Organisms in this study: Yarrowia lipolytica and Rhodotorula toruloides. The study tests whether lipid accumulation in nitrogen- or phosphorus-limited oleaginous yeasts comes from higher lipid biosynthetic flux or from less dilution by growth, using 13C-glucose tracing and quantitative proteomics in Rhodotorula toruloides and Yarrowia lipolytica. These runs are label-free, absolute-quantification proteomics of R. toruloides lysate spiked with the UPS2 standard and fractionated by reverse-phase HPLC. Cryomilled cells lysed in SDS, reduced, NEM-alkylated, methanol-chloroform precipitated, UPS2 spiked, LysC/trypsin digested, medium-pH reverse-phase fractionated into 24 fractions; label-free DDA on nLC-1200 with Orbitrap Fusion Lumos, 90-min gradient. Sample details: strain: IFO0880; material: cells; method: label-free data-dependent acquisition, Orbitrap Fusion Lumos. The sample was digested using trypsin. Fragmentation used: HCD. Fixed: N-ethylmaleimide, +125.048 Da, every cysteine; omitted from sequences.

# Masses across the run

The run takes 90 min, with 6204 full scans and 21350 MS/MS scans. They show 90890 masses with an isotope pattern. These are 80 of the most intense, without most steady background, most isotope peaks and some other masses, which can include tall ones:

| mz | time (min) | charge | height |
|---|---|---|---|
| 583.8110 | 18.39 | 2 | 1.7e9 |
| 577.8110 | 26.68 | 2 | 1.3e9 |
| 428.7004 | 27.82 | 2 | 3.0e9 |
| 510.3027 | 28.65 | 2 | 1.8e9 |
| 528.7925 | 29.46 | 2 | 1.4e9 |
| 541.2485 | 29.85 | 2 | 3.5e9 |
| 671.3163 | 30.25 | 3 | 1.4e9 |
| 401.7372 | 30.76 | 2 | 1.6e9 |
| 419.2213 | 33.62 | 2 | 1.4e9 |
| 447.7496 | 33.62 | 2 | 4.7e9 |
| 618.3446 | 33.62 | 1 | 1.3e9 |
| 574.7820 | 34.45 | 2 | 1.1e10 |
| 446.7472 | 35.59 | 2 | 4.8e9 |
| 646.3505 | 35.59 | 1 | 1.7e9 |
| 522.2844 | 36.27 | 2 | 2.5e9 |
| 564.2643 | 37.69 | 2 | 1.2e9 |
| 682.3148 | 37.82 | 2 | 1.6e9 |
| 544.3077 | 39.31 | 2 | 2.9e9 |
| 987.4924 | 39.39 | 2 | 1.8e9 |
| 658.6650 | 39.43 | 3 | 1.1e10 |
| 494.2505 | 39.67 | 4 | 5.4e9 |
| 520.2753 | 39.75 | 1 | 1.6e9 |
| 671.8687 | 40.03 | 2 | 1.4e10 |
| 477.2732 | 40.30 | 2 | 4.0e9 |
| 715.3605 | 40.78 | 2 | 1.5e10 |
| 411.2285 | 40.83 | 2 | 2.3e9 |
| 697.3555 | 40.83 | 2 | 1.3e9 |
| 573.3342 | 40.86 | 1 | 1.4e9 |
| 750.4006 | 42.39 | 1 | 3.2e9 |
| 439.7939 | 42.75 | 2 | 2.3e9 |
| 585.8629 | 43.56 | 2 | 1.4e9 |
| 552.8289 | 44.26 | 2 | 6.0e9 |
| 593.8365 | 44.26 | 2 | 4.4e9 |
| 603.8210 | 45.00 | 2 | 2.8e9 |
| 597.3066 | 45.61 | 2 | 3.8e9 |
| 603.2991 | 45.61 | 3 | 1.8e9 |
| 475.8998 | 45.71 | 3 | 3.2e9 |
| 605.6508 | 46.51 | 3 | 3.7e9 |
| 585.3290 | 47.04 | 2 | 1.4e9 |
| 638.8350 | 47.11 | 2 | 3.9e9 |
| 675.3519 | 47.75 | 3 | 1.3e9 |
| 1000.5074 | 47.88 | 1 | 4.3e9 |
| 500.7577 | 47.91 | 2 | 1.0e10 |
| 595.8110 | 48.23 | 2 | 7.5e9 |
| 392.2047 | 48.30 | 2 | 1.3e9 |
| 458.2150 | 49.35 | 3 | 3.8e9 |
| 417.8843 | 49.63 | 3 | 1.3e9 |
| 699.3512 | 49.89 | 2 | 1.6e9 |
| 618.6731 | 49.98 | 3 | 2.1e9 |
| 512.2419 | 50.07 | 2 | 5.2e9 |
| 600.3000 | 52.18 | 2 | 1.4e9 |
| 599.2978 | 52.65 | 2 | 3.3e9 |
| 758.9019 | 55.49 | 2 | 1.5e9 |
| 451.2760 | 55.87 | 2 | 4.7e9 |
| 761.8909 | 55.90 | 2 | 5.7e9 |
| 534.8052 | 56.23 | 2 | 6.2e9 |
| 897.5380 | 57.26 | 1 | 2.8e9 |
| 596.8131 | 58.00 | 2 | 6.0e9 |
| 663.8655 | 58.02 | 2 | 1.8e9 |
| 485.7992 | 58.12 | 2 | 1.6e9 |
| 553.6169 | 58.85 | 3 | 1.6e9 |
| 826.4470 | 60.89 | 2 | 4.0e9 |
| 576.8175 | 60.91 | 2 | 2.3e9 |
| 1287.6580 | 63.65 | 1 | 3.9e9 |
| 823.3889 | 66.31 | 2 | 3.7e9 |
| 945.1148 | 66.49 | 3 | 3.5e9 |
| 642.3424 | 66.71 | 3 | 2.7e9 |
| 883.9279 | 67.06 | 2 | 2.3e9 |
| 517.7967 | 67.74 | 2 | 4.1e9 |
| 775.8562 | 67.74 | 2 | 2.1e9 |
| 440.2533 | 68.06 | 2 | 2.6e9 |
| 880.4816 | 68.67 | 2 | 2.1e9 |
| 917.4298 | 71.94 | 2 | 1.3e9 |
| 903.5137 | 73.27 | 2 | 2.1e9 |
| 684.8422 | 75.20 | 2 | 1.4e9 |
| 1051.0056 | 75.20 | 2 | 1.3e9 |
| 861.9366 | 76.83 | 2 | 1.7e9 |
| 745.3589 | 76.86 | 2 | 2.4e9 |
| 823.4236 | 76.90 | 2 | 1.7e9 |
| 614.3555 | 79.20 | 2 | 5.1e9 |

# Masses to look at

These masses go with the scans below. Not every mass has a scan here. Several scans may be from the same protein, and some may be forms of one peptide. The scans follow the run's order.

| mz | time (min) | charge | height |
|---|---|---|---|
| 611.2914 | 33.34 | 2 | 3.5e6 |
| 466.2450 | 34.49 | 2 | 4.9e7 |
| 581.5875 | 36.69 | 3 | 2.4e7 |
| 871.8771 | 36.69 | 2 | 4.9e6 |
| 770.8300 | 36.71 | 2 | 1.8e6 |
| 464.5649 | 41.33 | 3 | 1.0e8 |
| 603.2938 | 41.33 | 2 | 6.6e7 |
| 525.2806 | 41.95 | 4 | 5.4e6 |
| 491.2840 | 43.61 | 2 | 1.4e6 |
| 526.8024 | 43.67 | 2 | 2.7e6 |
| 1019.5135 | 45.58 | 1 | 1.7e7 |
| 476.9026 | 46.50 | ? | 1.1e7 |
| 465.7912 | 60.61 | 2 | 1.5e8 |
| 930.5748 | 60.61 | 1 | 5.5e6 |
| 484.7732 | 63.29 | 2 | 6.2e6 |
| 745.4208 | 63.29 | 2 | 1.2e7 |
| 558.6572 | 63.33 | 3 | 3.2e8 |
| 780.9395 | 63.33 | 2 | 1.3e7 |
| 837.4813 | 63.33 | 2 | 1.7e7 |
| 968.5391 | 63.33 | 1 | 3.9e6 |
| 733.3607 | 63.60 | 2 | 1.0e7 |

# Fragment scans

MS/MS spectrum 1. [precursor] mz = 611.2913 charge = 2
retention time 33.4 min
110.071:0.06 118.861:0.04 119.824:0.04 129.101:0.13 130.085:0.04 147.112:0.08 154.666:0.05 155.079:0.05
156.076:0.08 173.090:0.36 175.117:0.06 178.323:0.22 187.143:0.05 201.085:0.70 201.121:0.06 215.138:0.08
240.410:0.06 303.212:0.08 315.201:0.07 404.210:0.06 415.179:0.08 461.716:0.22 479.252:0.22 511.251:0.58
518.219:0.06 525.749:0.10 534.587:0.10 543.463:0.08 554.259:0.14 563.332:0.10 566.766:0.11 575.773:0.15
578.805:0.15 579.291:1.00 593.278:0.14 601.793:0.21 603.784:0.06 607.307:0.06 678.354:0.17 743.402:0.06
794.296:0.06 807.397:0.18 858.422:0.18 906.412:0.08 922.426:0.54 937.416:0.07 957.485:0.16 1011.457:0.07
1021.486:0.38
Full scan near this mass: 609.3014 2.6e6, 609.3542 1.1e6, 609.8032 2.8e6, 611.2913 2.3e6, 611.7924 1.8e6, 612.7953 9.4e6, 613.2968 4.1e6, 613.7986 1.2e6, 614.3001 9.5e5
Identified fragments: 147.112 [y(1)], 303.212 [y(2)], 563.332 [y(4)], 678.354 [y(5)], 807.397 [y(6)], 922.426 [y(7)], 461.716 [y(7)++], 1021.486 [y(8)], 511.251 [y(8)++], 575.773 [y(9)++], 201.085 [b(2)], 415.179 [b(4)], 129.101 [y(1)-H2O], 130.085 [y(1)-NH3], 743.402 [y(6)-CH4SO], 858.422 [y(7)-CH4SO], 479.252 [y(8)-CH4SO++], 566.766 [y(9)-H2O++], 173.090 [a(2)], 579.291 [precursor-CH4SO++]
Candidates:
1) AEVDEDLM(ox)RK, confident, 99%
Protein: Ammonium-dependent carbamoyl phosphate synthetase (RHTO0S_01e12508g, A0A061AEN9)

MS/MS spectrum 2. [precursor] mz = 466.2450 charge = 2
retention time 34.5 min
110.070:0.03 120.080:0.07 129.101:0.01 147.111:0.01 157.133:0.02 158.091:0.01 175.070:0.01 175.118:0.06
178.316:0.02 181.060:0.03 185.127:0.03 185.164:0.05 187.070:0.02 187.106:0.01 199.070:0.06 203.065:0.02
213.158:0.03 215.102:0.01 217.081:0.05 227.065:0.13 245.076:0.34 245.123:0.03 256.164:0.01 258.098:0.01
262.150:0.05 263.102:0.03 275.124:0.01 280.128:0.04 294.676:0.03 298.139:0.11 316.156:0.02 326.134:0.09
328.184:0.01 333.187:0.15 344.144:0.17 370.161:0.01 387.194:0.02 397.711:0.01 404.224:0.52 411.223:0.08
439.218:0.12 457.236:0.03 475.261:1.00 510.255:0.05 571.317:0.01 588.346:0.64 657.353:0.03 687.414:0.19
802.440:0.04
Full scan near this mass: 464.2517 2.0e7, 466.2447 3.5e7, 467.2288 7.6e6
Identified fragments: 175.118 [y(1)], 262.150 [y(2)], 333.187 [y(3)], 404.224 [y(4)], 475.261 [y(5)], 588.346 [y(6)], 294.676 [y(6)++], 687.414 [y(7)], 802.440 [y(8)], 245.076 [b(2)], 344.144 [b(3)], 158.091 [y(1)-NH3], 245.123 [y(2)-NH3], 387.194 [y(4)-NH3], 571.317 [y(6)-NH3], 227.065 [b(2)-H2O], 326.134 [b(3)-H2O], 439.218 [b(4)-H2O], 510.255 [b(5)-H2O], 217.081 [a(2)], 157.133 [internal LA-CO], 185.127 [internal LA], 185.164 [internal VL-CO], 187.106 [internal DV-CO], 213.158 [internal VL], 215.102 [internal DV], 256.164 [internal LAA], 328.184 [internal DVL]
Candidates:
1) EDVLAAASR, confident, 99%
Protein: type II protein arginine methyltransferase (Rt10032_c06g2970, A0A511KEZ9)

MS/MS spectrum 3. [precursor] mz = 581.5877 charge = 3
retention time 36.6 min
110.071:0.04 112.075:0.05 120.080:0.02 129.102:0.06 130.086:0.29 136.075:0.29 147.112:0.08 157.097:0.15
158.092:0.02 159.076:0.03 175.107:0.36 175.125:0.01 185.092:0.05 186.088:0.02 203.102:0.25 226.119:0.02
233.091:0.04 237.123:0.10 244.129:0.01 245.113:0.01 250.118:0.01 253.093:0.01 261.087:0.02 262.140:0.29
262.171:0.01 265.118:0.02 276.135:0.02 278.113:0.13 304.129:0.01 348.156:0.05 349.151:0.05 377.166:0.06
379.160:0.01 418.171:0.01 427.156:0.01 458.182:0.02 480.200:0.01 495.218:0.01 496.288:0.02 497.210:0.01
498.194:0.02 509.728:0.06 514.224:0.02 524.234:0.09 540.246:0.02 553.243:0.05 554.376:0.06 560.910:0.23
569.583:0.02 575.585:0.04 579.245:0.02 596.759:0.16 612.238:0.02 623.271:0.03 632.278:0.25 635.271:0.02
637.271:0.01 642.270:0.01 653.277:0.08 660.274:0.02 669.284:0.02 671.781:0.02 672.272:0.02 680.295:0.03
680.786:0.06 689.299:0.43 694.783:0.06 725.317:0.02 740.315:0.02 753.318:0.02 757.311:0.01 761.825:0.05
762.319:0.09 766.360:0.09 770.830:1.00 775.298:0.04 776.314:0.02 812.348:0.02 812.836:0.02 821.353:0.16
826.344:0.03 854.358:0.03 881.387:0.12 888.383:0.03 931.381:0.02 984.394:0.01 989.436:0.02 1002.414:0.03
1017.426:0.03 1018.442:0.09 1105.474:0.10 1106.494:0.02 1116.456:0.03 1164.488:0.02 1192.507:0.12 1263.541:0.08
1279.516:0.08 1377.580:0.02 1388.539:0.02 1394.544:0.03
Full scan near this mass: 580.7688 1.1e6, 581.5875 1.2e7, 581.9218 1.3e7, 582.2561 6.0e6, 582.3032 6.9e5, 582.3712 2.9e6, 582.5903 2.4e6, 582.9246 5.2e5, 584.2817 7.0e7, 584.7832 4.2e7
Identified fragments: 147.112 [y(1)], 262.140 [y(2)], 377.166 [y(3)], 524.234 [y(4)], 653.277 [y(5)], 766.360 [y(6)], 881.387 [y(7)], 1018.442 [y(8)], 509.728 [y(8)++], 1105.474 [y(9)], 553.243 [y(9)++], 1192.507 [y(10)], 596.759 [y(10)++], 1263.541 [y(11)], 632.278 [y(11)++], 1377.580 [y(12)], 689.299 [y(12)++], 770.830 [y(13)++], 514.224 [y(13)+++], 821.353 [y(14)++], 203.102 [b(2)], 129.102 [y(1)-H2O], 130.086 [y(1)-NH3], 244.129 [y(2)-H2O], 245.113 [y(2)-NH3], 635.271 [y(5)-H2O], 623.271 [y(11)-H2O++], 680.295 [y(12)-H2O++], 680.786 [y(12)-NH3++], 761.825 [y(13)-H2O++], 762.319 [y(13)-NH3++], 812.348 [y(14)-H2O++], 812.836 [y(14)-NH3++], 185.092 [b(2)-H2O], 348.156 [b(3)-H2O], 175.107 [a(2)], 575.585 [precursor-H2O+++], 158.092 [internal NA-CO], 159.076 [internal AS], 186.088 [internal NA], 237.123 [internal TY-CO], 250.118 [internal YN-CO], 253.093 [internal HD], 265.118 [internal TY], 278.113 [internal YN], 349.151 [internal YNA], 379.160 [internal TYN], 427.156 [internal SSHD], 495.218 [internal HDIE], 110.071 [immonium H], 120.080 [immonium F], 136.075 [immonium Y]
Candidates:
1) TTYNASSHDIEFDDK, confident, 99%
Protein: Ammonium-dependent carbamoyl phosphate synthetase (RHTO0S_01e12508g, A0A061AEN9)

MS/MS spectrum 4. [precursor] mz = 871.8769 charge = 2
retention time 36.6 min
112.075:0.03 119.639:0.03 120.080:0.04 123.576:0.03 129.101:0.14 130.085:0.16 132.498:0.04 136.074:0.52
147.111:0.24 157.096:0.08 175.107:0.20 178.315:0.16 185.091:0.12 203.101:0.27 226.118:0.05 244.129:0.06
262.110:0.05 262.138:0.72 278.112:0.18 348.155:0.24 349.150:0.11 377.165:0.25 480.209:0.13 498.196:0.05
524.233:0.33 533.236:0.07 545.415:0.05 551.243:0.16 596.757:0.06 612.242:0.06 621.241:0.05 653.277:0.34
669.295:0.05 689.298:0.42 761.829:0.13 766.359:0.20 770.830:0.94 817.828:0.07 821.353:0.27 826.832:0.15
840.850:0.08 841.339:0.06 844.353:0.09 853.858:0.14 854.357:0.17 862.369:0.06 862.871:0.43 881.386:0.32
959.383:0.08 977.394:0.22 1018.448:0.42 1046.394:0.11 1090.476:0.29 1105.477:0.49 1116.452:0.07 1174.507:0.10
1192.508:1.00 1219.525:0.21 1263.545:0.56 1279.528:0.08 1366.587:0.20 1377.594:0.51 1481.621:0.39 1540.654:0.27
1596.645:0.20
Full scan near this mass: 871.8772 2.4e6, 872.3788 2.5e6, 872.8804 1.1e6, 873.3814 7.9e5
Same neutral mass as scan 3, at another charge and at about the same time. Recurring here: scan 3's y(9), y(10), y(10)++, y(11), y(12), y(12)++, y(13)++ and y(14)++.
Identified fragments: 147.111 [y(1)], 262.138 [y(2)], 377.165 [y(3)], 524.233 [y(4)], 653.277 [y(5)], 766.359 [y(6)], 881.386 [y(7)], 1018.448 [y(8)], 1105.477 [y(9)], 1192.508 [y(10)], 596.757 [y(10)++], 1263.545 [y(11)], 1377.594 [y(12)], 689.298 [y(12)++], 1540.654 [y(13)], 770.830 [y(13)++], 821.353 [y(14)++], 203.101 [b(2)], 480.209 [b(4)], 551.243 [b(5)], 862.369 [b(8)], 977.394 [b(9)], 1090.476 [b(10)], 1219.525 [b(11)], 1366.587 [b(12)], 1481.621 [b(13)], 1596.645 [b(14)], 129.101 [y(1)-H2O], 130.085 [y(1)-NH3], 244.129 [y(2)-H2O], 1174.507 [y(10)-H2O], 761.829 [y(13)-H2O++], 185.091 [b(2)-H2O], 348.155 [b(3)-H2O], 533.236 [b(5)-H2O], 844.353 [b(8)-H2O], 959.383 [b(9)-H2O], 175.107 [a(2)], 862.871 [precursor-H2O++], 278.112 [internal YN], 349.150 [internal YNA], 120.080 [immonium F], 136.074 [immonium Y]
Candidates:
1) TTYNASSHDIEFDDK, confident, 99%
Protein: Ammonium-dependent carbamoyl phosphate synthetase (RHTO0S_01e12508g, A0A061AEN9)

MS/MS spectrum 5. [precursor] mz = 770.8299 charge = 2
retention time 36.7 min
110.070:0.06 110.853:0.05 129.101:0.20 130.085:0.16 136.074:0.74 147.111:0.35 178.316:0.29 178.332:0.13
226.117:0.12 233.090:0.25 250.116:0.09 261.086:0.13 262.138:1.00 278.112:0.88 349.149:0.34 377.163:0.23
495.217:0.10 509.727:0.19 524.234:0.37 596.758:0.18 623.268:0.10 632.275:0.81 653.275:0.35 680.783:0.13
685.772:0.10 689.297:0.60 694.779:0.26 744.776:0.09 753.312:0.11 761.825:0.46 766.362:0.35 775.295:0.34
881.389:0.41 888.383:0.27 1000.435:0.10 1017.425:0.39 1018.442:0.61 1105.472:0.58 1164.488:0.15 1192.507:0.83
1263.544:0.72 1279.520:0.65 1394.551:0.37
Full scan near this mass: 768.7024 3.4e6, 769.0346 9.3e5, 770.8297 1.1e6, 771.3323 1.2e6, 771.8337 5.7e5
Compared with scan 4, the neutral mass is about 202.09 Da lighter. The two peak together, so the shorter may have broken off the longer in the ion source. Shared peaks include scan 4's y(6), y(7), y(8), y(9), y(10), y(10)++, y(11) and y(12)++. Shifted by that mass: that scan's b(4) to 278.112 (b(2) here), b(5) to 349.149 (b(3) here), b(9) to 775.295 (b(7) here), b(10) to 888.383 (b(8) here), b(11) to 1017.425 (b(9) here).
Identified fragments: 147.111 [y(1)], 262.138 [y(2)], 377.163 [y(3)], 524.234 [y(4)], 653.275 [y(5)], 766.362 [y(6)], 881.389 [y(7)], 1018.442 [y(8)], 509.727 [y(8)++], 1105.472 [y(9)], 1192.507 [y(10)], 596.758 [y(10)++], 1263.544 [y(11)], 632.275 [y(11)++], 689.297 [y(12)++], 278.112 [b(2)], 349.149 [b(3)], 775.295 [b(7)], 888.383 [b(8)], 1017.425 [b(9)], 1164.488 [b(10)], 1279.520 [b(11)], 1394.551 [b(12)], 129.101 [y(1)-H2O], 130.085 [y(1)-NH3], 1000.435 [y(8)-H2O], 623.268 [y(11)-H2O++], 680.783 [y(12)-NH3++], 261.086 [b(2)-NH3], 250.116 [a(2)], 761.825 [precursor-H2O++], 495.217 [internal HDIE], 110.070 [immonium H], 136.074 [immonium Y]
Candidates:
1) YNASSHDIEFDDK, confident, 99%
Protein: Ammonium-dependent carbamoyl phosphate synthetase (RHTO0S_01e12508g, A0A061AEN9)

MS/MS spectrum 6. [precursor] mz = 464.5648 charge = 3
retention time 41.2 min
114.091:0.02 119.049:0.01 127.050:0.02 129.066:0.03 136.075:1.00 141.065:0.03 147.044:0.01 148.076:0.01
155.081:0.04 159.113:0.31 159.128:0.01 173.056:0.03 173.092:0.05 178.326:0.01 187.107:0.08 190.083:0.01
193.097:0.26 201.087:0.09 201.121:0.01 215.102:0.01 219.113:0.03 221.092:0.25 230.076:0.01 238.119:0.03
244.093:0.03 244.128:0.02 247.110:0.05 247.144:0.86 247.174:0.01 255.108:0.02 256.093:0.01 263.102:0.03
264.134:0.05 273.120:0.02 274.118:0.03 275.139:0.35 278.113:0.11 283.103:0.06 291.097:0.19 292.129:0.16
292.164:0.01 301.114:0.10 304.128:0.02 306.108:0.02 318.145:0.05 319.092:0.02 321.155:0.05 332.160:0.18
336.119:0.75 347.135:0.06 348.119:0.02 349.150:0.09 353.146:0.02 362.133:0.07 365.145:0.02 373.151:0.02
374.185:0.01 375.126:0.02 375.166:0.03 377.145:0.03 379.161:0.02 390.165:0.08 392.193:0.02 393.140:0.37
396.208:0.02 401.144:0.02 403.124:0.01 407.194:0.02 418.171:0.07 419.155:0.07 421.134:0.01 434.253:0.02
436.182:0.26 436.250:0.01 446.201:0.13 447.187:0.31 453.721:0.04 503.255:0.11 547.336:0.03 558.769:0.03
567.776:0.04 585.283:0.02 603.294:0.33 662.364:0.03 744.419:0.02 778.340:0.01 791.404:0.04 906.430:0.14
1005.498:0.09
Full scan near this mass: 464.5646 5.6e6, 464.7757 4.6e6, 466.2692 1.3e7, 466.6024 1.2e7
Identified fragments: 434.253 [y(3)], 547.336 [y(4)], 662.364 [y(5)], 791.404 [y(6)], 396.208 [y(6)++], 906.430 [y(7)], 453.721 [y(7)++], 1005.498 [y(8)], 503.255 [y(8)++], 567.776 [y(9)++], 603.294 [y(10)++], 187.107 [b(2)], 558.769 [y(9)-H2O++], 159.113 [a(2)]
Candidates:
1) SVAEVDEDLMRK, confident, 99%
Protein: Ammonium-dependent carbamoyl phosphate synthetase (RHTO0S_01e12508g, A0A061AEN9)

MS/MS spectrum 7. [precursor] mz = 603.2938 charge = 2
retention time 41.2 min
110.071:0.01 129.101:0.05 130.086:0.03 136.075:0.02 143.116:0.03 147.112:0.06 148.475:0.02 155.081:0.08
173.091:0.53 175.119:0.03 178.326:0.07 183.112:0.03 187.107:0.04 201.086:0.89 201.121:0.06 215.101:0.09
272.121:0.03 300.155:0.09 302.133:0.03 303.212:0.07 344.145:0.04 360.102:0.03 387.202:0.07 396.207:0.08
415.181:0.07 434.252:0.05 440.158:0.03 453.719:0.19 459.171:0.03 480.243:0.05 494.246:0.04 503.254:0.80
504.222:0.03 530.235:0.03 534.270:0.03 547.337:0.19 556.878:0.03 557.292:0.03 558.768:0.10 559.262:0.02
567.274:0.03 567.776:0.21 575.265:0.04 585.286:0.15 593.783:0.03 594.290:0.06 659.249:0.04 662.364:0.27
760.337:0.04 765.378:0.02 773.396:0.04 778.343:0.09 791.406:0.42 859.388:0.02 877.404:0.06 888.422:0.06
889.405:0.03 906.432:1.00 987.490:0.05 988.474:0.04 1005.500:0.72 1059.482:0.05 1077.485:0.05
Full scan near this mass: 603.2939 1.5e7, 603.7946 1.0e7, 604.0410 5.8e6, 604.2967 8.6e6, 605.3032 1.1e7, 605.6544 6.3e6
Compared with scan 1, this peptide measures about 15.99 Da lighter. Recurring here: that scan's b(2), b(4), y(1) and y(2). Shifted by that mass, divided by the ion's charge: that scan's y(4) to 547.337, y(5) to 662.364, y(6) to 791.406, y(7) to 906.432, y(7)++ to 453.719.
Identified fragments: 147.112 [y(1)], 303.212 [y(2)], 434.252 [y(3)], 547.337 [y(4)], 662.364 [y(5)], 791.406 [y(6)], 396.207 [y(6)++], 906.432 [y(7)], 453.719 [y(7)++], 1005.500 [y(8)], 503.254 [y(8)++], 567.776 [y(9)++], 201.086 [b(2)], 300.155 [b(3)], 415.181 [b(4)], 659.249 [b(6)], 1059.482 [b(9)], 530.235 [b(9)++], 129.101 [y(1)-H2O], 130.086 [y(1)-NH3], 773.396 [y(6)-H2O], 387.202 [y(6)-H2O++], 888.422 [y(7)-H2O], 889.405 [y(7)-NH3], 987.490 [y(8)-H2O], 988.474 [y(8)-NH3], 494.246 [y(8)-H2O++], 558.768 [y(9)-H2O++], 559.262 [y(9)-NH3++], 173.091 [a(2)], 594.290 [precursor-H2O++], 187.107 [internal VD-CO], 215.101 [internal VD], 344.145 [internal EVD], 360.102 [internal DED], 459.171 [internal VDED]
Candidates:
1) AEVDEDLMRK, confident, 99%
Protein: Ammonium-dependent carbamoyl phosphate synthetase (RHTO0S_01e12508g, A0A061AEN9)

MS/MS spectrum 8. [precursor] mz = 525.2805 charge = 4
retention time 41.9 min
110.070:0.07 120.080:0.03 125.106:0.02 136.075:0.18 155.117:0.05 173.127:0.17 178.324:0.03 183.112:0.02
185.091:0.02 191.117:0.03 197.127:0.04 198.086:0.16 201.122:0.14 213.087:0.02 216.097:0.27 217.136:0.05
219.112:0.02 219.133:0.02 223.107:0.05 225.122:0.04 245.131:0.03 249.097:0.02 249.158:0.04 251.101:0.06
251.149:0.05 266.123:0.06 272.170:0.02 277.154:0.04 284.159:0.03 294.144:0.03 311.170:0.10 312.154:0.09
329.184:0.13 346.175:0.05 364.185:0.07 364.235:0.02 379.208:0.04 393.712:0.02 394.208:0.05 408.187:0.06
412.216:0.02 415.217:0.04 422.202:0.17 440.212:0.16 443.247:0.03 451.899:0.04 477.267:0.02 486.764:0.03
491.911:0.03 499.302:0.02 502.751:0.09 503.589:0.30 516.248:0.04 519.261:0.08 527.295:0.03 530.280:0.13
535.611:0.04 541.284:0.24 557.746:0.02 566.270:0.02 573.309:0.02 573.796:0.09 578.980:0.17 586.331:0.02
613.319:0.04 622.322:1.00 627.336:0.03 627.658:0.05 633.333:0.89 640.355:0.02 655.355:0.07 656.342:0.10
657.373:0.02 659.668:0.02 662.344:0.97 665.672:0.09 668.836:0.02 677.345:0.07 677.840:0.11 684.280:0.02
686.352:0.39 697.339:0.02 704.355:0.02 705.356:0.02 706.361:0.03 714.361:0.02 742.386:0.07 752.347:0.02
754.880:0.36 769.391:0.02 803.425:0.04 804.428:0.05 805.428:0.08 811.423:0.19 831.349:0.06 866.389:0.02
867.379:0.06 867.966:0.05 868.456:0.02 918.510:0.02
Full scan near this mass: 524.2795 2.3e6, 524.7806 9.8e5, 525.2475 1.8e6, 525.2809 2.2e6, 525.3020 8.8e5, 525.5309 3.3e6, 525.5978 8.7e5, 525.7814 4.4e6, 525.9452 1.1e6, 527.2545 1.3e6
Identified fragments: 272.170 [y(2)], 657.373 [y(6)], 393.712 [y(7)++], 443.247 [y(8)++], 486.764 [y(9)++], 530.280 [y(10)++], 573.796 [y(11)++], 622.322 [y(12)++], 415.217 [y(12)+++], 686.352 [y(13)++], 754.880 [y(14)++], 503.589 [y(14)+++], 811.423 [y(15)++], 541.284 [y(15)+++], 867.966 [y(16)++], 578.980 [y(16)+++], 633.333 [y(17)+++], 662.344 [y(18)+++], 201.122 [b(2)], 364.185 [b(3)], 477.267 [b(4)], 640.355 [y(6)-NH3], 769.391 [y(7)-NH3], 868.456 [y(8)-NH3], 613.319 [y(12)-H2O++], 677.345 [y(13)-H2O++], 677.840 [y(13)-NH3++], 183.112 [b(2)-H2O], 346.175 [b(3)-H2O], 173.127 [a(2)], 185.091 [internal PS], 223.107 [internal SY-CO], 249.158 [internal YL-CO], 251.101 [internal SY], 251.149 [internal LH], 266.123 [internal HQ], 277.154 [internal YL], 364.235 [internal LLH], 379.208 [internal LHQ], 527.295 [internal YLLH], 110.070 [immonium H], 136.075 [immonium Y]
Candidates:
1) LSYLLHQPSSSVEGTARPR, confident, 99%
Protein: BY PROTMAP: gi|472586019|gb|EMS23561.1| alpha/beta hydrolase, N-terminal domain protein [Rhodosporidium toruloides NP11] gi|647395579|emb|CDR37105.1| RHTO0S02e10836g1_1 [Rhodosporidium toruloides] (FGENESH: predicted gene_1.110, A0A0K3C3U6)

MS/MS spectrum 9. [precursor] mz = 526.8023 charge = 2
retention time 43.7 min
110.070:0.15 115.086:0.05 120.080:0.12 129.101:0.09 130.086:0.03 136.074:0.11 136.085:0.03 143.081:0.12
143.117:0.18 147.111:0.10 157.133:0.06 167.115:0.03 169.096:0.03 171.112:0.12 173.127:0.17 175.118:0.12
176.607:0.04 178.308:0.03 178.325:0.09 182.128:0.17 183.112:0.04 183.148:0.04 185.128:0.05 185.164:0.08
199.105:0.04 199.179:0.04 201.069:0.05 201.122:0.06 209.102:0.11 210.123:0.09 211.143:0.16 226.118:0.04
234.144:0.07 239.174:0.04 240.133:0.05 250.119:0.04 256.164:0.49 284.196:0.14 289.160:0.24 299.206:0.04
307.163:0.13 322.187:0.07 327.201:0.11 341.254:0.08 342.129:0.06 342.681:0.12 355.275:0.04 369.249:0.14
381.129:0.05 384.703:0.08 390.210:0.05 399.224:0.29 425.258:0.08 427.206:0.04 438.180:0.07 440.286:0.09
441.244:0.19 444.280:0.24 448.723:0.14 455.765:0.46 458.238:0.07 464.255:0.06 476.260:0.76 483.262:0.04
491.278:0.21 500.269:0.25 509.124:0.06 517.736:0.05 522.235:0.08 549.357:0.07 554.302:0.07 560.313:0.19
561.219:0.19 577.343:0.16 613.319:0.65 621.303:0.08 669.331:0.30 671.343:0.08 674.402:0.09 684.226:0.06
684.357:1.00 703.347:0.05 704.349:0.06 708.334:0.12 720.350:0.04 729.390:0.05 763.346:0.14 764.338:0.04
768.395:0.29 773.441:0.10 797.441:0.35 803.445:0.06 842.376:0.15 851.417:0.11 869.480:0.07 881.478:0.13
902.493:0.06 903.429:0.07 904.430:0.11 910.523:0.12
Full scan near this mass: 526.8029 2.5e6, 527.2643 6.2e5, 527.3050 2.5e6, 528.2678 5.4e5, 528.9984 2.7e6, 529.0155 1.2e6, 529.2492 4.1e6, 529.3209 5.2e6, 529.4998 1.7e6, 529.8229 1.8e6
Identified fragments: 175.118 [y(1)], 476.260 [y(4)], 613.319 [y(5)], 307.163 [y(5)++], 684.357 [y(6)], 342.681 [y(6)++], 797.441 [y(7)], 399.224 [y(7)++], 910.523 [y(8)], 455.765 [y(8)++], 143.081 [b(2)], 256.164 [b(3)], 369.249 [b(4)], 440.286 [b(5)], 577.343 [b(6)], 674.402 [b(7)], 115.086 [a(2)], 341.254 [a(4)], 157.133 [internal AL-CO], 185.128 [internal AL], 209.102 [internal AH], 322.187 [internal IAH], 110.070 [immonium H], 120.080 [immonium F]
Candidates:
1) AALIAHPFGR, confident, 99%
Protein: BY PROTMAP: gi|472586019|gb|EMS23561.1| alpha/beta hydrolase, N-terminal domain protein [Rhodosporidium toruloides NP11] gi|647395579|emb|CDR37105.1| RHTO0S02e10836g1_1 [Rhodosporidium toruloides] (FGENESH: predicted gene_1.110, A0A0K3C3U6)

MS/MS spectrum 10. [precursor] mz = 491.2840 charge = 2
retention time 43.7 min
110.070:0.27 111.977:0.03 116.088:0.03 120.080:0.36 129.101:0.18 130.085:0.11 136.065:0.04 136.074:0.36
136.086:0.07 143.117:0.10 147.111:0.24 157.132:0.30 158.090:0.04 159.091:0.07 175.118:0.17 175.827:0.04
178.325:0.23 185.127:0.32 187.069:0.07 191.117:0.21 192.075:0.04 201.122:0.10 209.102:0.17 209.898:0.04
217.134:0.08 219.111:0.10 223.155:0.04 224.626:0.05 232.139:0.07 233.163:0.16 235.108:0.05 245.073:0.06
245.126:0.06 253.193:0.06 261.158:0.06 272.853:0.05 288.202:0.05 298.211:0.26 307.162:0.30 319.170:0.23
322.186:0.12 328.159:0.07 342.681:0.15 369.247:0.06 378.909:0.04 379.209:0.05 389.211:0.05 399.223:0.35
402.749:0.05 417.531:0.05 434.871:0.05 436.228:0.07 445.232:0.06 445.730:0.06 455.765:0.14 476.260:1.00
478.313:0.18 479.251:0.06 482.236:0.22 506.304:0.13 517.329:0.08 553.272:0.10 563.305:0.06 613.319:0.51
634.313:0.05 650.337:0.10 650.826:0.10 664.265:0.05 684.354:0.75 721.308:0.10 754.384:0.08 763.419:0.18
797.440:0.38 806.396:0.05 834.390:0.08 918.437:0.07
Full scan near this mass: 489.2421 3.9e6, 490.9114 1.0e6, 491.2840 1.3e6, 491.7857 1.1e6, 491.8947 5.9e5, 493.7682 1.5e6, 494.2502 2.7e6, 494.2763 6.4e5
Compared with scan 9, this peptide measures about 71.04 Da lighter. Recurring here: scan 9's y(4), y(5), y(5)++, y(6), y(6)++, y(7), y(7)++ and y(8)++. Shifted by that mass: scan 9's b(3) to 185.127 (b(2) here), b(4) to 298.211 (b(3) here), b(5) to 369.247 (b(4) here), b(6) to 506.304 (b(5) here).
Identified fragments: 175.118 [y(1)], 232.139 [y(2)], 379.209 [y(3)], 476.260 [y(4)], 613.319 [y(5)], 307.162 [y(5)++], 684.354 [y(6)], 342.681 [y(6)++], 797.440 [y(7)], 399.223 [y(7)++], 455.765 [y(8)++], 185.127 [b(2)], 298.211 [b(3)], 369.247 [b(4)], 506.304 [b(5)], 158.090 [y(1)-NH3], 157.132 [a(2)], 478.313 [a(5)], 209.102 [internal AH], 217.134 [internal PF-CO], 245.126 [internal PF], 322.186 [internal IAH], 110.070 [immonium H], 120.080 [immonium F]
Candidates:
1) ALIAHPFGR, confident, 99%
Protein: BY PROTMAP: gi|472586019|gb|EMS23561.1| alpha/beta hydrolase, N-terminal domain protein [Rhodosporidium toruloides NP11] gi|647395579|emb|CDR37105.1| RHTO0S02e10836g1_1 [Rhodosporidium toruloides] (FGENESH: predicted gene_1.110, A0A0K3C3U6)

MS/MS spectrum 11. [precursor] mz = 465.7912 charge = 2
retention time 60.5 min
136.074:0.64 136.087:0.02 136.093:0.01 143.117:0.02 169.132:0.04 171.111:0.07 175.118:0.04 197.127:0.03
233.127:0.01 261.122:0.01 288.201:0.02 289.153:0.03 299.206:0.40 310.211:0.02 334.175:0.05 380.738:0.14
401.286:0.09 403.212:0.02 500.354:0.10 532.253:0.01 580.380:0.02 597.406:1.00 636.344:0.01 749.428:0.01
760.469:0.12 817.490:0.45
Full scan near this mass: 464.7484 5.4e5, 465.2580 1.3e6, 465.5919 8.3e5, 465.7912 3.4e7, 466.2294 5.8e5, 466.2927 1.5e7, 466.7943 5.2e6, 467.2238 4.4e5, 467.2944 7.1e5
Identified fragments: 175.118 [y(1)], 288.201 [y(2)], 401.286 [y(3)], 500.354 [y(4)], 597.406 [y(5)], 299.206 [y(5)++], 760.469 [y(6)], 380.738 [y(6)++], 817.490 [y(7)], 171.111 [b(2)], 334.175 [b(3)], 580.380 [y(5)-NH3], 143.117 [a(2)], 169.132 [internal PV-CO], 197.127 [internal PV], 233.127 [internal YP-CO], 261.122 [internal YP], 310.211 [internal PVI], 136.074 [immonium Y]
Candidates:
1) IGYPVILR, confident, 99%
Protein: Ammonium-dependent carbamoyl phosphate synthetase (RHTO0S_01e12508g, A0A061AEN9)
Further peaks fit a co-eluting peptide: GVTHGLALLEPMR [z=3] - 403.212 [y(3)], 532.253 [y(4)], 636.344 [b(7)], 749.428 [b(8)]

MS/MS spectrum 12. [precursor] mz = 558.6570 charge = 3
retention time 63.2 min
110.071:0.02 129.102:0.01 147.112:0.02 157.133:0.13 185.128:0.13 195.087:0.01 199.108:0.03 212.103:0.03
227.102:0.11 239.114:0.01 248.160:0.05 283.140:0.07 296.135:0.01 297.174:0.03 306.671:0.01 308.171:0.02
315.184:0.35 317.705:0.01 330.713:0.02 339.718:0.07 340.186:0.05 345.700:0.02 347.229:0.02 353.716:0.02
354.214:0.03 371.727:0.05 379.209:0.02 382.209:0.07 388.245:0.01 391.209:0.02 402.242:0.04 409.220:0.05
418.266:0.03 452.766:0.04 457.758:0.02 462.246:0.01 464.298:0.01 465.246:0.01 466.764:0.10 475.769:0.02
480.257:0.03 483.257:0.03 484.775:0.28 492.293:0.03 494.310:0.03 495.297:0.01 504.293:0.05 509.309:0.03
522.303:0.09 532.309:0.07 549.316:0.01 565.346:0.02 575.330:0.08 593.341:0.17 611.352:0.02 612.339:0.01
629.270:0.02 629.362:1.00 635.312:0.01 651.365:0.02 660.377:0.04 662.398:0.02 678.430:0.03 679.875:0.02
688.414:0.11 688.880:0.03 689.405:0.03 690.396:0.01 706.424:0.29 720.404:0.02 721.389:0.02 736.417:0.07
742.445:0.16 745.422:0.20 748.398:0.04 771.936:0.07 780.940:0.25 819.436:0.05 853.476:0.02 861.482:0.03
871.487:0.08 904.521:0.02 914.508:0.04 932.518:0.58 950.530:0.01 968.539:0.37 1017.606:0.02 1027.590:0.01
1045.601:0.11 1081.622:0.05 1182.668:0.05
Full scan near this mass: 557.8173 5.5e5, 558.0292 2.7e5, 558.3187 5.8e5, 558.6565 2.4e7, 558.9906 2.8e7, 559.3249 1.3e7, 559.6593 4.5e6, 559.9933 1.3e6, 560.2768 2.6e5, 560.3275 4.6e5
Identified fragments: 147.112 [y(1)], 248.160 [y(2)], 347.229 [y(3)], 418.266 [y(4)], 532.309 [y(5)], 629.362 [y(6)], 315.184 [y(6)++], 742.445 [y(7)], 371.727 [y(7)++], 871.487 [y(8)], 968.539 [y(9)], 484.775 [y(9)++], 1081.622 [y(10)], 1182.668 [y(11)], 688.880 [y(13)++], 745.422 [y(14)++], 780.940 [y(15)++], 185.128 [b(2)], 492.293 [b(5)], 593.341 [b(6)], 297.174 [b(6)++], 706.424 [b(7)], 353.716 [b(7)++], 402.242 [b(8)++], 932.518 [b(9)], 466.764 [b(9)++], 1045.601 [b(10)], 129.102 [y(1)-H2O], 611.352 [y(6)-H2O], 612.339 [y(6)-NH3], 306.671 [y(6)-NH3++], 853.476 [y(8)-H2O], 950.530 [y(9)-H2O], 475.769 [y(9)-H2O++], 651.365 [y(12)-H2O++], 679.875 [y(13)-H2O++], 736.417 [y(14)-H2O++], 771.936 [y(15)-H2O++], 575.330 [b(6)-H2O], 688.414 [b(7)-H2O], 914.508 [b(9)-H2O], 457.758 [b(9)-H2O++], 1027.590 [b(10)-H2O], 157.133 [a(2)], 464.298 [a(5)], 565.346 [a(6)], 678.430 [a(7)], 904.521 [a(9)], 1017.606 [a(10)], 195.087 [internal GH], 199.108 [internal PE-CO], 212.103 [internal PN], 227.102 [internal PE], 239.114 [internal HT], 283.140 [internal PNA], 296.135 [internal GHT], 308.171 [internal LGH], 340.186 [internal LPE], 379.209 [internal ALGH], 382.209 [internal PNAV], 409.220 [internal LGHT], 483.257 [internal PNAVT], 110.071 [immonium H]
Candidates:
1) IALGHTLPELPNAVTK, confident, 99%
Protein: Ammonium-dependent carbamoyl phosphate synthetase (RHTO0S_01e12508g, A0A061AEN9)

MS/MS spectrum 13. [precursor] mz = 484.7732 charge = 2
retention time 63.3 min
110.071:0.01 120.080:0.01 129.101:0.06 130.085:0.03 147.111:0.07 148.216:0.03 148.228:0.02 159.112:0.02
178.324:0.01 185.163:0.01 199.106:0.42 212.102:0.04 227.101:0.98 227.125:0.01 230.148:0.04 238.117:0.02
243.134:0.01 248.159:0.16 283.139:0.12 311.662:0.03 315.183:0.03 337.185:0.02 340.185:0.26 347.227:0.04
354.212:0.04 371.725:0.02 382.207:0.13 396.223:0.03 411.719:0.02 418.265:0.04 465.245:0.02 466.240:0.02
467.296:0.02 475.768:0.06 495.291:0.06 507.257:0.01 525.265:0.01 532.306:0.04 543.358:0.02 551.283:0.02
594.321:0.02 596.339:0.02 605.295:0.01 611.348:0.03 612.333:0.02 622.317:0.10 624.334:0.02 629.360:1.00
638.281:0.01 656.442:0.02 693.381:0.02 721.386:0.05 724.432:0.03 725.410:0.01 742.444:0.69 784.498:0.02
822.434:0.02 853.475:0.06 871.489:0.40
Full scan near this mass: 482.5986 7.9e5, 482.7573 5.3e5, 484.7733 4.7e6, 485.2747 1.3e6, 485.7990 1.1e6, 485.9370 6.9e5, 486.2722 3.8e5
Against scan 12, this peptide measures about 705.42 Da lighter. Recurring here: scan 12's y(3), y(4), y(5), y(6), y(6)++, y(7), y(7)++ and y(8). Moved by the same mass: scan 12's b(9) to 227.101 (b(2) here), b(10) to 340.185 (b(3) here).
Identified fragments: 147.111 [y(1)], 248.159 [y(2)], 347.227 [y(3)], 418.265 [y(4)], 532.306 [y(5)], 629.360 [y(6)], 315.183 [y(6)++], 742.444 [y(7)], 371.725 [y(7)++], 871.489 [y(8)], 227.101 [b(2)], 340.185 [b(3)], 551.283 [b(5)], 622.317 [b(6)], 721.386 [b(7)], 822.434 [b(8)], 129.101 [y(1)-H2O], 130.085 [y(1)-NH3], 230.148 [y(2)-H2O], 611.348 [y(6)-H2O], 612.333 [y(6)-NH3], 724.432 [y(7)-H2O], 725.410 [y(7)-NH3], 853.475 [y(8)-H2O], 605.295 [b(6)-NH3], 199.106 [a(2)], 594.321 [a(6)], 475.768 [precursor-H2O++], 212.102 [internal PN], 243.134 [internal EL], 283.139 [internal PNA], 382.207 [internal PNAV], 396.223 [internal LPNA]
Candidates:
1) PELPNAVTK, confident, 99%
Protein: Ammonium-dependent carbamoyl phosphate synthetase (RHTO0S_01e12508g, A0A061AEN9)

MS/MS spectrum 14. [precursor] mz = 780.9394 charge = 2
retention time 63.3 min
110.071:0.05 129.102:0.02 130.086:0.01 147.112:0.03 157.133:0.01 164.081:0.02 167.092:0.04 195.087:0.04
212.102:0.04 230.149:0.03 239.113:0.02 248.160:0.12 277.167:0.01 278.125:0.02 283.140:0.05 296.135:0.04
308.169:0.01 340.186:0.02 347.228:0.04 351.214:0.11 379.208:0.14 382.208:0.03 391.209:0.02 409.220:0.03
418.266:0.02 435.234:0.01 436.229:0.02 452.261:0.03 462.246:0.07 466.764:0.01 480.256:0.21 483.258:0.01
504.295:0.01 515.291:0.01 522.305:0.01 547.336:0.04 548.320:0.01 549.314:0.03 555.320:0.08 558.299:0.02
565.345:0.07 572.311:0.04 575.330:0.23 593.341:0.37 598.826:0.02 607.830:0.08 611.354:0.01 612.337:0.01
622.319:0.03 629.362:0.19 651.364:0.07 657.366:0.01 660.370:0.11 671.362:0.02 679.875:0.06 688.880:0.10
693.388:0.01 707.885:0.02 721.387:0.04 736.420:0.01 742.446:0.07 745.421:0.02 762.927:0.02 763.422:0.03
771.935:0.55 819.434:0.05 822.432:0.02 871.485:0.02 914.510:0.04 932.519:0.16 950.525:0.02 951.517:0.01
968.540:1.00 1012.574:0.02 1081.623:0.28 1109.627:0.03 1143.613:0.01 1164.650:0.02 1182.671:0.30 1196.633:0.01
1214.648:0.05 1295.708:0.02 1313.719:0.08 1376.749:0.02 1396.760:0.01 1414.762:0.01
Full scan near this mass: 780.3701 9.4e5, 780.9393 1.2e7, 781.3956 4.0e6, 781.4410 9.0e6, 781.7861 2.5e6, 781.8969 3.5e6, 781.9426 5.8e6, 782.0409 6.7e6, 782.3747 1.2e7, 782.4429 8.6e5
Against scan 12, this peptide measures about 113.08 Da lighter. The two peak together, so the shorter may have broken off the longer in the ion source. The peaks in common include scan 12's y(6), y(7), y(8), y(9), y(10), y(11), y(13)++ and y(14)++. Shifted by that mass: that scan's b(5) to 379.208 (b(4) here), b(6) to 480.256 (b(5) here), b(7) to 593.341 (b(6) here), b(9) to 819.434 (b(8) here), b(10) to 932.519 (b(9) here).
Identified fragments: 147.112 [y(1)], 248.160 [y(2)], 347.228 [y(3)], 418.266 [y(4)], 629.362 [y(6)], 742.446 [y(7)], 871.485 [y(8)], 968.540 [y(9)], 1081.623 [y(10)], 1182.671 [y(11)], 660.370 [y(12)++], 1376.749 [y(13)], 688.880 [y(13)++], 745.421 [y(14)++], 379.208 [b(4)], 480.256 [b(5)], 593.341 [b(6)], 819.434 [b(8)], 932.519 [b(9)], 466.764 [b(9)++], 515.291 [b(10)++], 1143.613 [b(11)], 572.311 [b(11)++], 1214.648 [b(12)], 607.830 [b(12)++], 1313.719 [b(13)], 657.366 [b(13)++], 1414.762 [b(14)], 707.885 [b(14)++], 129.102 [y(1)-H2O], 130.086 [y(1)-NH3], 230.149 [y(2)-H2O], 611.354 [y(6)-H2O], 612.337 [y(6)-NH3], 950.525 [y(9)-H2O], 951.517 [y(9)-NH3], 1164.650 [y(11)-H2O], 651.364 [y(12)-H2O++], 679.875 [y(13)-H2O++], 736.420 [y(14)-H2O++], 462.246 [b(5)-H2O], 575.330 [b(6)-H2O], 914.510 [b(9)-H2O], 1196.633 [b(12)-H2O], 598.826 [b(12)-H2O++], 1295.708 [b(13)-H2O], 1396.760 [b(14)-H2O], 157.133 [a(2)], 351.214 [a(4)], 452.261 [a(5)], 565.345 [a(6)], 771.935 [precursor-H2O++], 167.092 [internal GH-CO], 195.087 [internal GH], 212.102 [internal PN], 239.113 [internal HT], 278.125 [internal GHT-H2O], 283.140 [internal PNA], 296.135 [internal GHT], 308.169 [internal LGH], 340.186 [internal LPE], 382.208 [internal PNAV], 409.220 [internal LGHT], 483.258 [internal PNAVT], 622.319 [internal PELPNA], 110.071 [immonium H]
Candidates:
1) ALGHTLPELPNAVTK, confident, 99%
Protein: Ammonium-dependent carbamoyl phosphate synthetase (RHTO0S_01e12508g, A0A061AEN9)

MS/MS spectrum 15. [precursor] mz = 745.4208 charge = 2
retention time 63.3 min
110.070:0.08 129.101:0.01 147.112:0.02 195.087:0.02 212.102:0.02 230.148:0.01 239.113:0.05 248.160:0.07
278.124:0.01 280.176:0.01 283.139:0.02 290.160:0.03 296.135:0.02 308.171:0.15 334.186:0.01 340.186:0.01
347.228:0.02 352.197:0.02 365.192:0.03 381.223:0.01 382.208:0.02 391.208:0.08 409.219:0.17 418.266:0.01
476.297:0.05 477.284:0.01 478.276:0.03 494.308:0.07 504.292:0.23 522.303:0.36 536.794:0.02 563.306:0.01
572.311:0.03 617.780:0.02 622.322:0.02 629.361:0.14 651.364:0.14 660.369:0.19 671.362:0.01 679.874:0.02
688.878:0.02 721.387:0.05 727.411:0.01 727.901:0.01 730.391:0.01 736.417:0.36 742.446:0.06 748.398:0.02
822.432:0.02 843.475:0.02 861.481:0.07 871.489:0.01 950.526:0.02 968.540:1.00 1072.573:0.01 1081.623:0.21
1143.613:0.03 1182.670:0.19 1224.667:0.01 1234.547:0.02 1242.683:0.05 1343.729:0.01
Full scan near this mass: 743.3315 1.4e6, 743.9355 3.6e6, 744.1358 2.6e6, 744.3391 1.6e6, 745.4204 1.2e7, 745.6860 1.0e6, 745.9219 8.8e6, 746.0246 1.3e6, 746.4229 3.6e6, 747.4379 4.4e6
Against scan 14, this peptide measures about 71.04 Da lighter. Shared peaks include scan 14's y(6), y(7), y(8), y(9), y(10), y(11), y(12)++ and y(13)++. Shifted by that mass: scan 14's b(4) to 308.171 (b(3) here), b(5) to 409.219 (b(4) here), b(6) to 522.303 (b(5) here), b(8) to 748.398 (b(7) here), b(9) to 861.481 (b(8) here).
Identified fragments: 147.112 [y(1)], 248.160 [y(2)], 347.228 [y(3)], 418.266 [y(4)], 629.361 [y(6)], 742.446 [y(7)], 871.489 [y(8)], 968.540 [y(9)], 1081.623 [y(10)], 1182.670 [y(11)], 660.369 [y(12)++], 688.878 [y(13)++], 308.171 [b(3)], 409.219 [b(4)], 522.303 [b(5)], 748.398 [b(7)], 861.481 [b(8)], 1072.573 [b(10)], 536.794 [b(10)++], 1143.613 [b(11)], 572.311 [b(11)++], 1242.683 [b(12)], 1343.729 [b(13)], 129.101 [y(1)-H2O], 230.148 [y(2)-H2O], 950.526 [y(9)-H2O], 651.364 [y(12)-H2O++], 679.874 [y(13)-H2O++], 290.160 [b(3)-H2O], 391.208 [b(4)-H2O], 504.292 [b(5)-H2O], 730.391 [b(7)-H2O], 843.475 [b(8)-H2O], 563.306 [b(11)-H2O++], 1224.667 [b(12)-H2O], 280.176 [a(3)], 381.223 [a(4)], 494.308 [a(5)], 736.417 [precursor-H2O++], 195.087 [internal GH], 212.102 [internal PN], 239.113 [internal HT], 278.124 [internal GHT-H2O], 283.139 [internal PNA], 296.135 [internal GHT], 334.186 [internal HTL-H2O], 340.186 [internal LPE], 352.197 [internal HTL], 382.208 [internal PNAV], 622.322 [internal PELPNA], 110.070 [immonium H]
Candidates:
1) LGHTLPELPNAVTK, confident, 99%
Protein: Ammonium-dependent carbamoyl phosphate synthetase (RHTO0S_01e12508g, A0A061AEN9)

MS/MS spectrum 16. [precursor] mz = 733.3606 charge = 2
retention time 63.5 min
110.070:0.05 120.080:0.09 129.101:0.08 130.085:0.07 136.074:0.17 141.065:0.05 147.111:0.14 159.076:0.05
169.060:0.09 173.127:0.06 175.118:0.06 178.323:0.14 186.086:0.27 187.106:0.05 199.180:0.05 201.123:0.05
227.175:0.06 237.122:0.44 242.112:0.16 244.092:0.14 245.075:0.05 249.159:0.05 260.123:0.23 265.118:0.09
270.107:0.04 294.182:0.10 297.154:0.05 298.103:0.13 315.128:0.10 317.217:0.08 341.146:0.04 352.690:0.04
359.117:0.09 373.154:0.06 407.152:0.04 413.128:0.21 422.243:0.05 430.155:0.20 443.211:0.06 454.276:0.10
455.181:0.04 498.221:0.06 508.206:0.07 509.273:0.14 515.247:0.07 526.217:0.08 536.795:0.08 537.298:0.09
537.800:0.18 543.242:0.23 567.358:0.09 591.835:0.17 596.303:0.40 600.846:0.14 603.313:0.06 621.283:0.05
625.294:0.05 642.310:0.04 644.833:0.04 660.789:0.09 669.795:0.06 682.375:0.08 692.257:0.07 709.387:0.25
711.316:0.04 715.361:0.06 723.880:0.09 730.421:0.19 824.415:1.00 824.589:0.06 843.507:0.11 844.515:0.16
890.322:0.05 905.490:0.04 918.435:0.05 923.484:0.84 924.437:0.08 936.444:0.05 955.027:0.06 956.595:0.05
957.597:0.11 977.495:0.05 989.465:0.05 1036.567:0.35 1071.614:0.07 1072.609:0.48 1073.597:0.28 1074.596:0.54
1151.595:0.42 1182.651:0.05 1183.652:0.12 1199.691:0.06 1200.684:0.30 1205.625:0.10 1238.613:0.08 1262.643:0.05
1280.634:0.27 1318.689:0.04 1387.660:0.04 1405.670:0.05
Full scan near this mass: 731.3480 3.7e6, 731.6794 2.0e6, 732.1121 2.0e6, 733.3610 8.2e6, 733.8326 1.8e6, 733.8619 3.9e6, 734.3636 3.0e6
Identified fragments: 147.111 [y(1)], 294.182 [y(2)], 422.243 [y(3)], 509.273 [y(4)], 596.303 [y(5)], 709.387 [y(6)], 824.415 [y(7)], 923.484 [y(8)], 1036.567 [y(9)], 1151.595 [y(10)], 1280.634 [y(11)], 186.086 [b(2)], 315.128 [b(3)], 430.155 [b(4)], 543.242 [b(5)], 642.310 [b(6)], 129.101 [y(1)-H2O], 130.085 [y(1)-NH3], 169.060 [b(2)-NH3], 298.103 [b(3)-NH3], 413.128 [b(4)-NH3], 526.217 [b(5)-NH3], 515.247 [a(5)], 173.127 [internal IS-CO], 201.123 [internal IS], 244.092 [internal NE], 245.075 [internal ED], 359.117 [internal NED], 443.211 [internal DLVD], 120.080 [immonium F]
Candidates:
1) ANEDLVDISSQFK, confident, 99%
Protein: Ammonium-dependent carbamoyl phosphate synthetase (RHTO0S_01e12508g, A0A061AEN9)

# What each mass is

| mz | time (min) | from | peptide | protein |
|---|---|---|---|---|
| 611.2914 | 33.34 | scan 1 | AEVDEDLM(ox)RK | Ammonium-dependent carbamoyl phosphate synthetase (A0A061AEN9) |
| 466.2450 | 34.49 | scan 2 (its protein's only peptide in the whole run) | EDVLAAASR | type II protein arginine methyltransferase (A0A511KEZ9) (rests on one peptide) |
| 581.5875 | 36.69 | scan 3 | TTYNASSHDIEFDDK | Ammonium-dependent carbamoyl phosphate synthetase (A0A061AEN9) |
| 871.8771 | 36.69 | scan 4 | TTYNASSHDIEFDDK | Ammonium-dependent carbamoyl phosphate synthetase (A0A061AEN9) |
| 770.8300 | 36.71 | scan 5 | YNASSHDIEFDDK | Ammonium-dependent carbamoyl phosphate synthetase (A0A061AEN9) |
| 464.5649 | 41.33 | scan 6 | SVAEVDEDLMRK | Ammonium-dependent carbamoyl phosphate synthetase (A0A061AEN9) |
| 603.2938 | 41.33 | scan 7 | AEVDEDLMRK | Ammonium-dependent carbamoyl phosphate synthetase (A0A061AEN9) |
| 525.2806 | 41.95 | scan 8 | LSYLLHQPSSSVEGTARPR | BY PROTMAP: gi|472586019|gb|EMS23561.1| alpha/beta hydrolase, N-terminal domain protein [Rhodosporidium toruloides NP11] gi|647395579|emb|CDR37105.1| RHTO0S02e10836g1_1 [Rhodosporidium toruloides] (A0A0K3C3U6) |
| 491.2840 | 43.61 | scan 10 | ALIAHPFGR | BY PROTMAP: gi|472586019|gb|EMS23561.1| alpha/beta hydrolase, N-terminal domain protein [Rhodosporidium toruloides NP11] gi|647395579|emb|CDR37105.1| RHTO0S02e10836g1_1 [Rhodosporidium toruloides] (A0A0K3C3U6) |
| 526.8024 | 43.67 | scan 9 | AALIAHPFGR | BY PROTMAP: gi|472586019|gb|EMS23561.1| alpha/beta hydrolase, N-terminal domain protein [Rhodosporidium toruloides NP11] gi|647395579|emb|CDR37105.1| RHTO0S02e10836g1_1 [Rhodosporidium toruloides] (A0A0K3C3U6) |
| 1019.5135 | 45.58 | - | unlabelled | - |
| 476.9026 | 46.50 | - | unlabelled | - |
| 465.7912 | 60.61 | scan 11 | IGYPVILR | Ammonium-dependent carbamoyl phosphate synthetase (A0A061AEN9) |
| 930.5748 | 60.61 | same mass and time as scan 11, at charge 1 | IGYPVILR | Ammonium-dependent carbamoyl phosphate synthetase (A0A061AEN9) |
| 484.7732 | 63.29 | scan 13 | PELPNAVTK | Ammonium-dependent carbamoyl phosphate synthetase (A0A061AEN9) |
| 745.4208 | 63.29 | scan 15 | LGHTLPELPNAVTK | Ammonium-dependent carbamoyl phosphate synthetase (A0A061AEN9) |
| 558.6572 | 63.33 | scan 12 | IALGHTLPELPNAVTK | Ammonium-dependent carbamoyl phosphate synthetase (A0A061AEN9) |
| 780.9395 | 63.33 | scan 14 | ALGHTLPELPNAVTK | Ammonium-dependent carbamoyl phosphate synthetase (A0A061AEN9) |
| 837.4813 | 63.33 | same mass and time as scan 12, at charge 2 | IALGHTLPELPNAVTK | Ammonium-dependent carbamoyl phosphate synthetase (A0A061AEN9) |
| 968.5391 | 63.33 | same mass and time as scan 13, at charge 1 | PELPNAVTK | Ammonium-dependent carbamoyl phosphate synthetase (A0A061AEN9) |
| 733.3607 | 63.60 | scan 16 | ANEDLVDISSQFK | Ammonium-dependent carbamoyl phosphate synthetase (A0A061AEN9) |

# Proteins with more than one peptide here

- Scans 1, 3, 4, 5, 6, 7, 11, 12, 13, 14, 15 and 16: 10 peptides of Ammonium-dependent carbamoyl phosphate synthetase (RHTO0S_01e12508g, A0A061AEN9). These scans cover residues 48-60, 246-253, 407-422, 556-567 and 627-641 of its 1180 residues.
- Scans 8, 9 and 10: 3 peptides of BY PROTMAP: gi|472586019|gb|EMS23561.1| alpha/beta hydrolase, N-terminal domain protein [Rhodosporidium toruloides NP11] gi|647395579|emb|CDR37105.1| RHTO0S02e10836g1_1 [Rhodosporidium toruloides] (FGENESH: predicted gene_1.110, A0A0K3C3U6). These scans cover residues 22-40 and 44-53 of its 275 residues.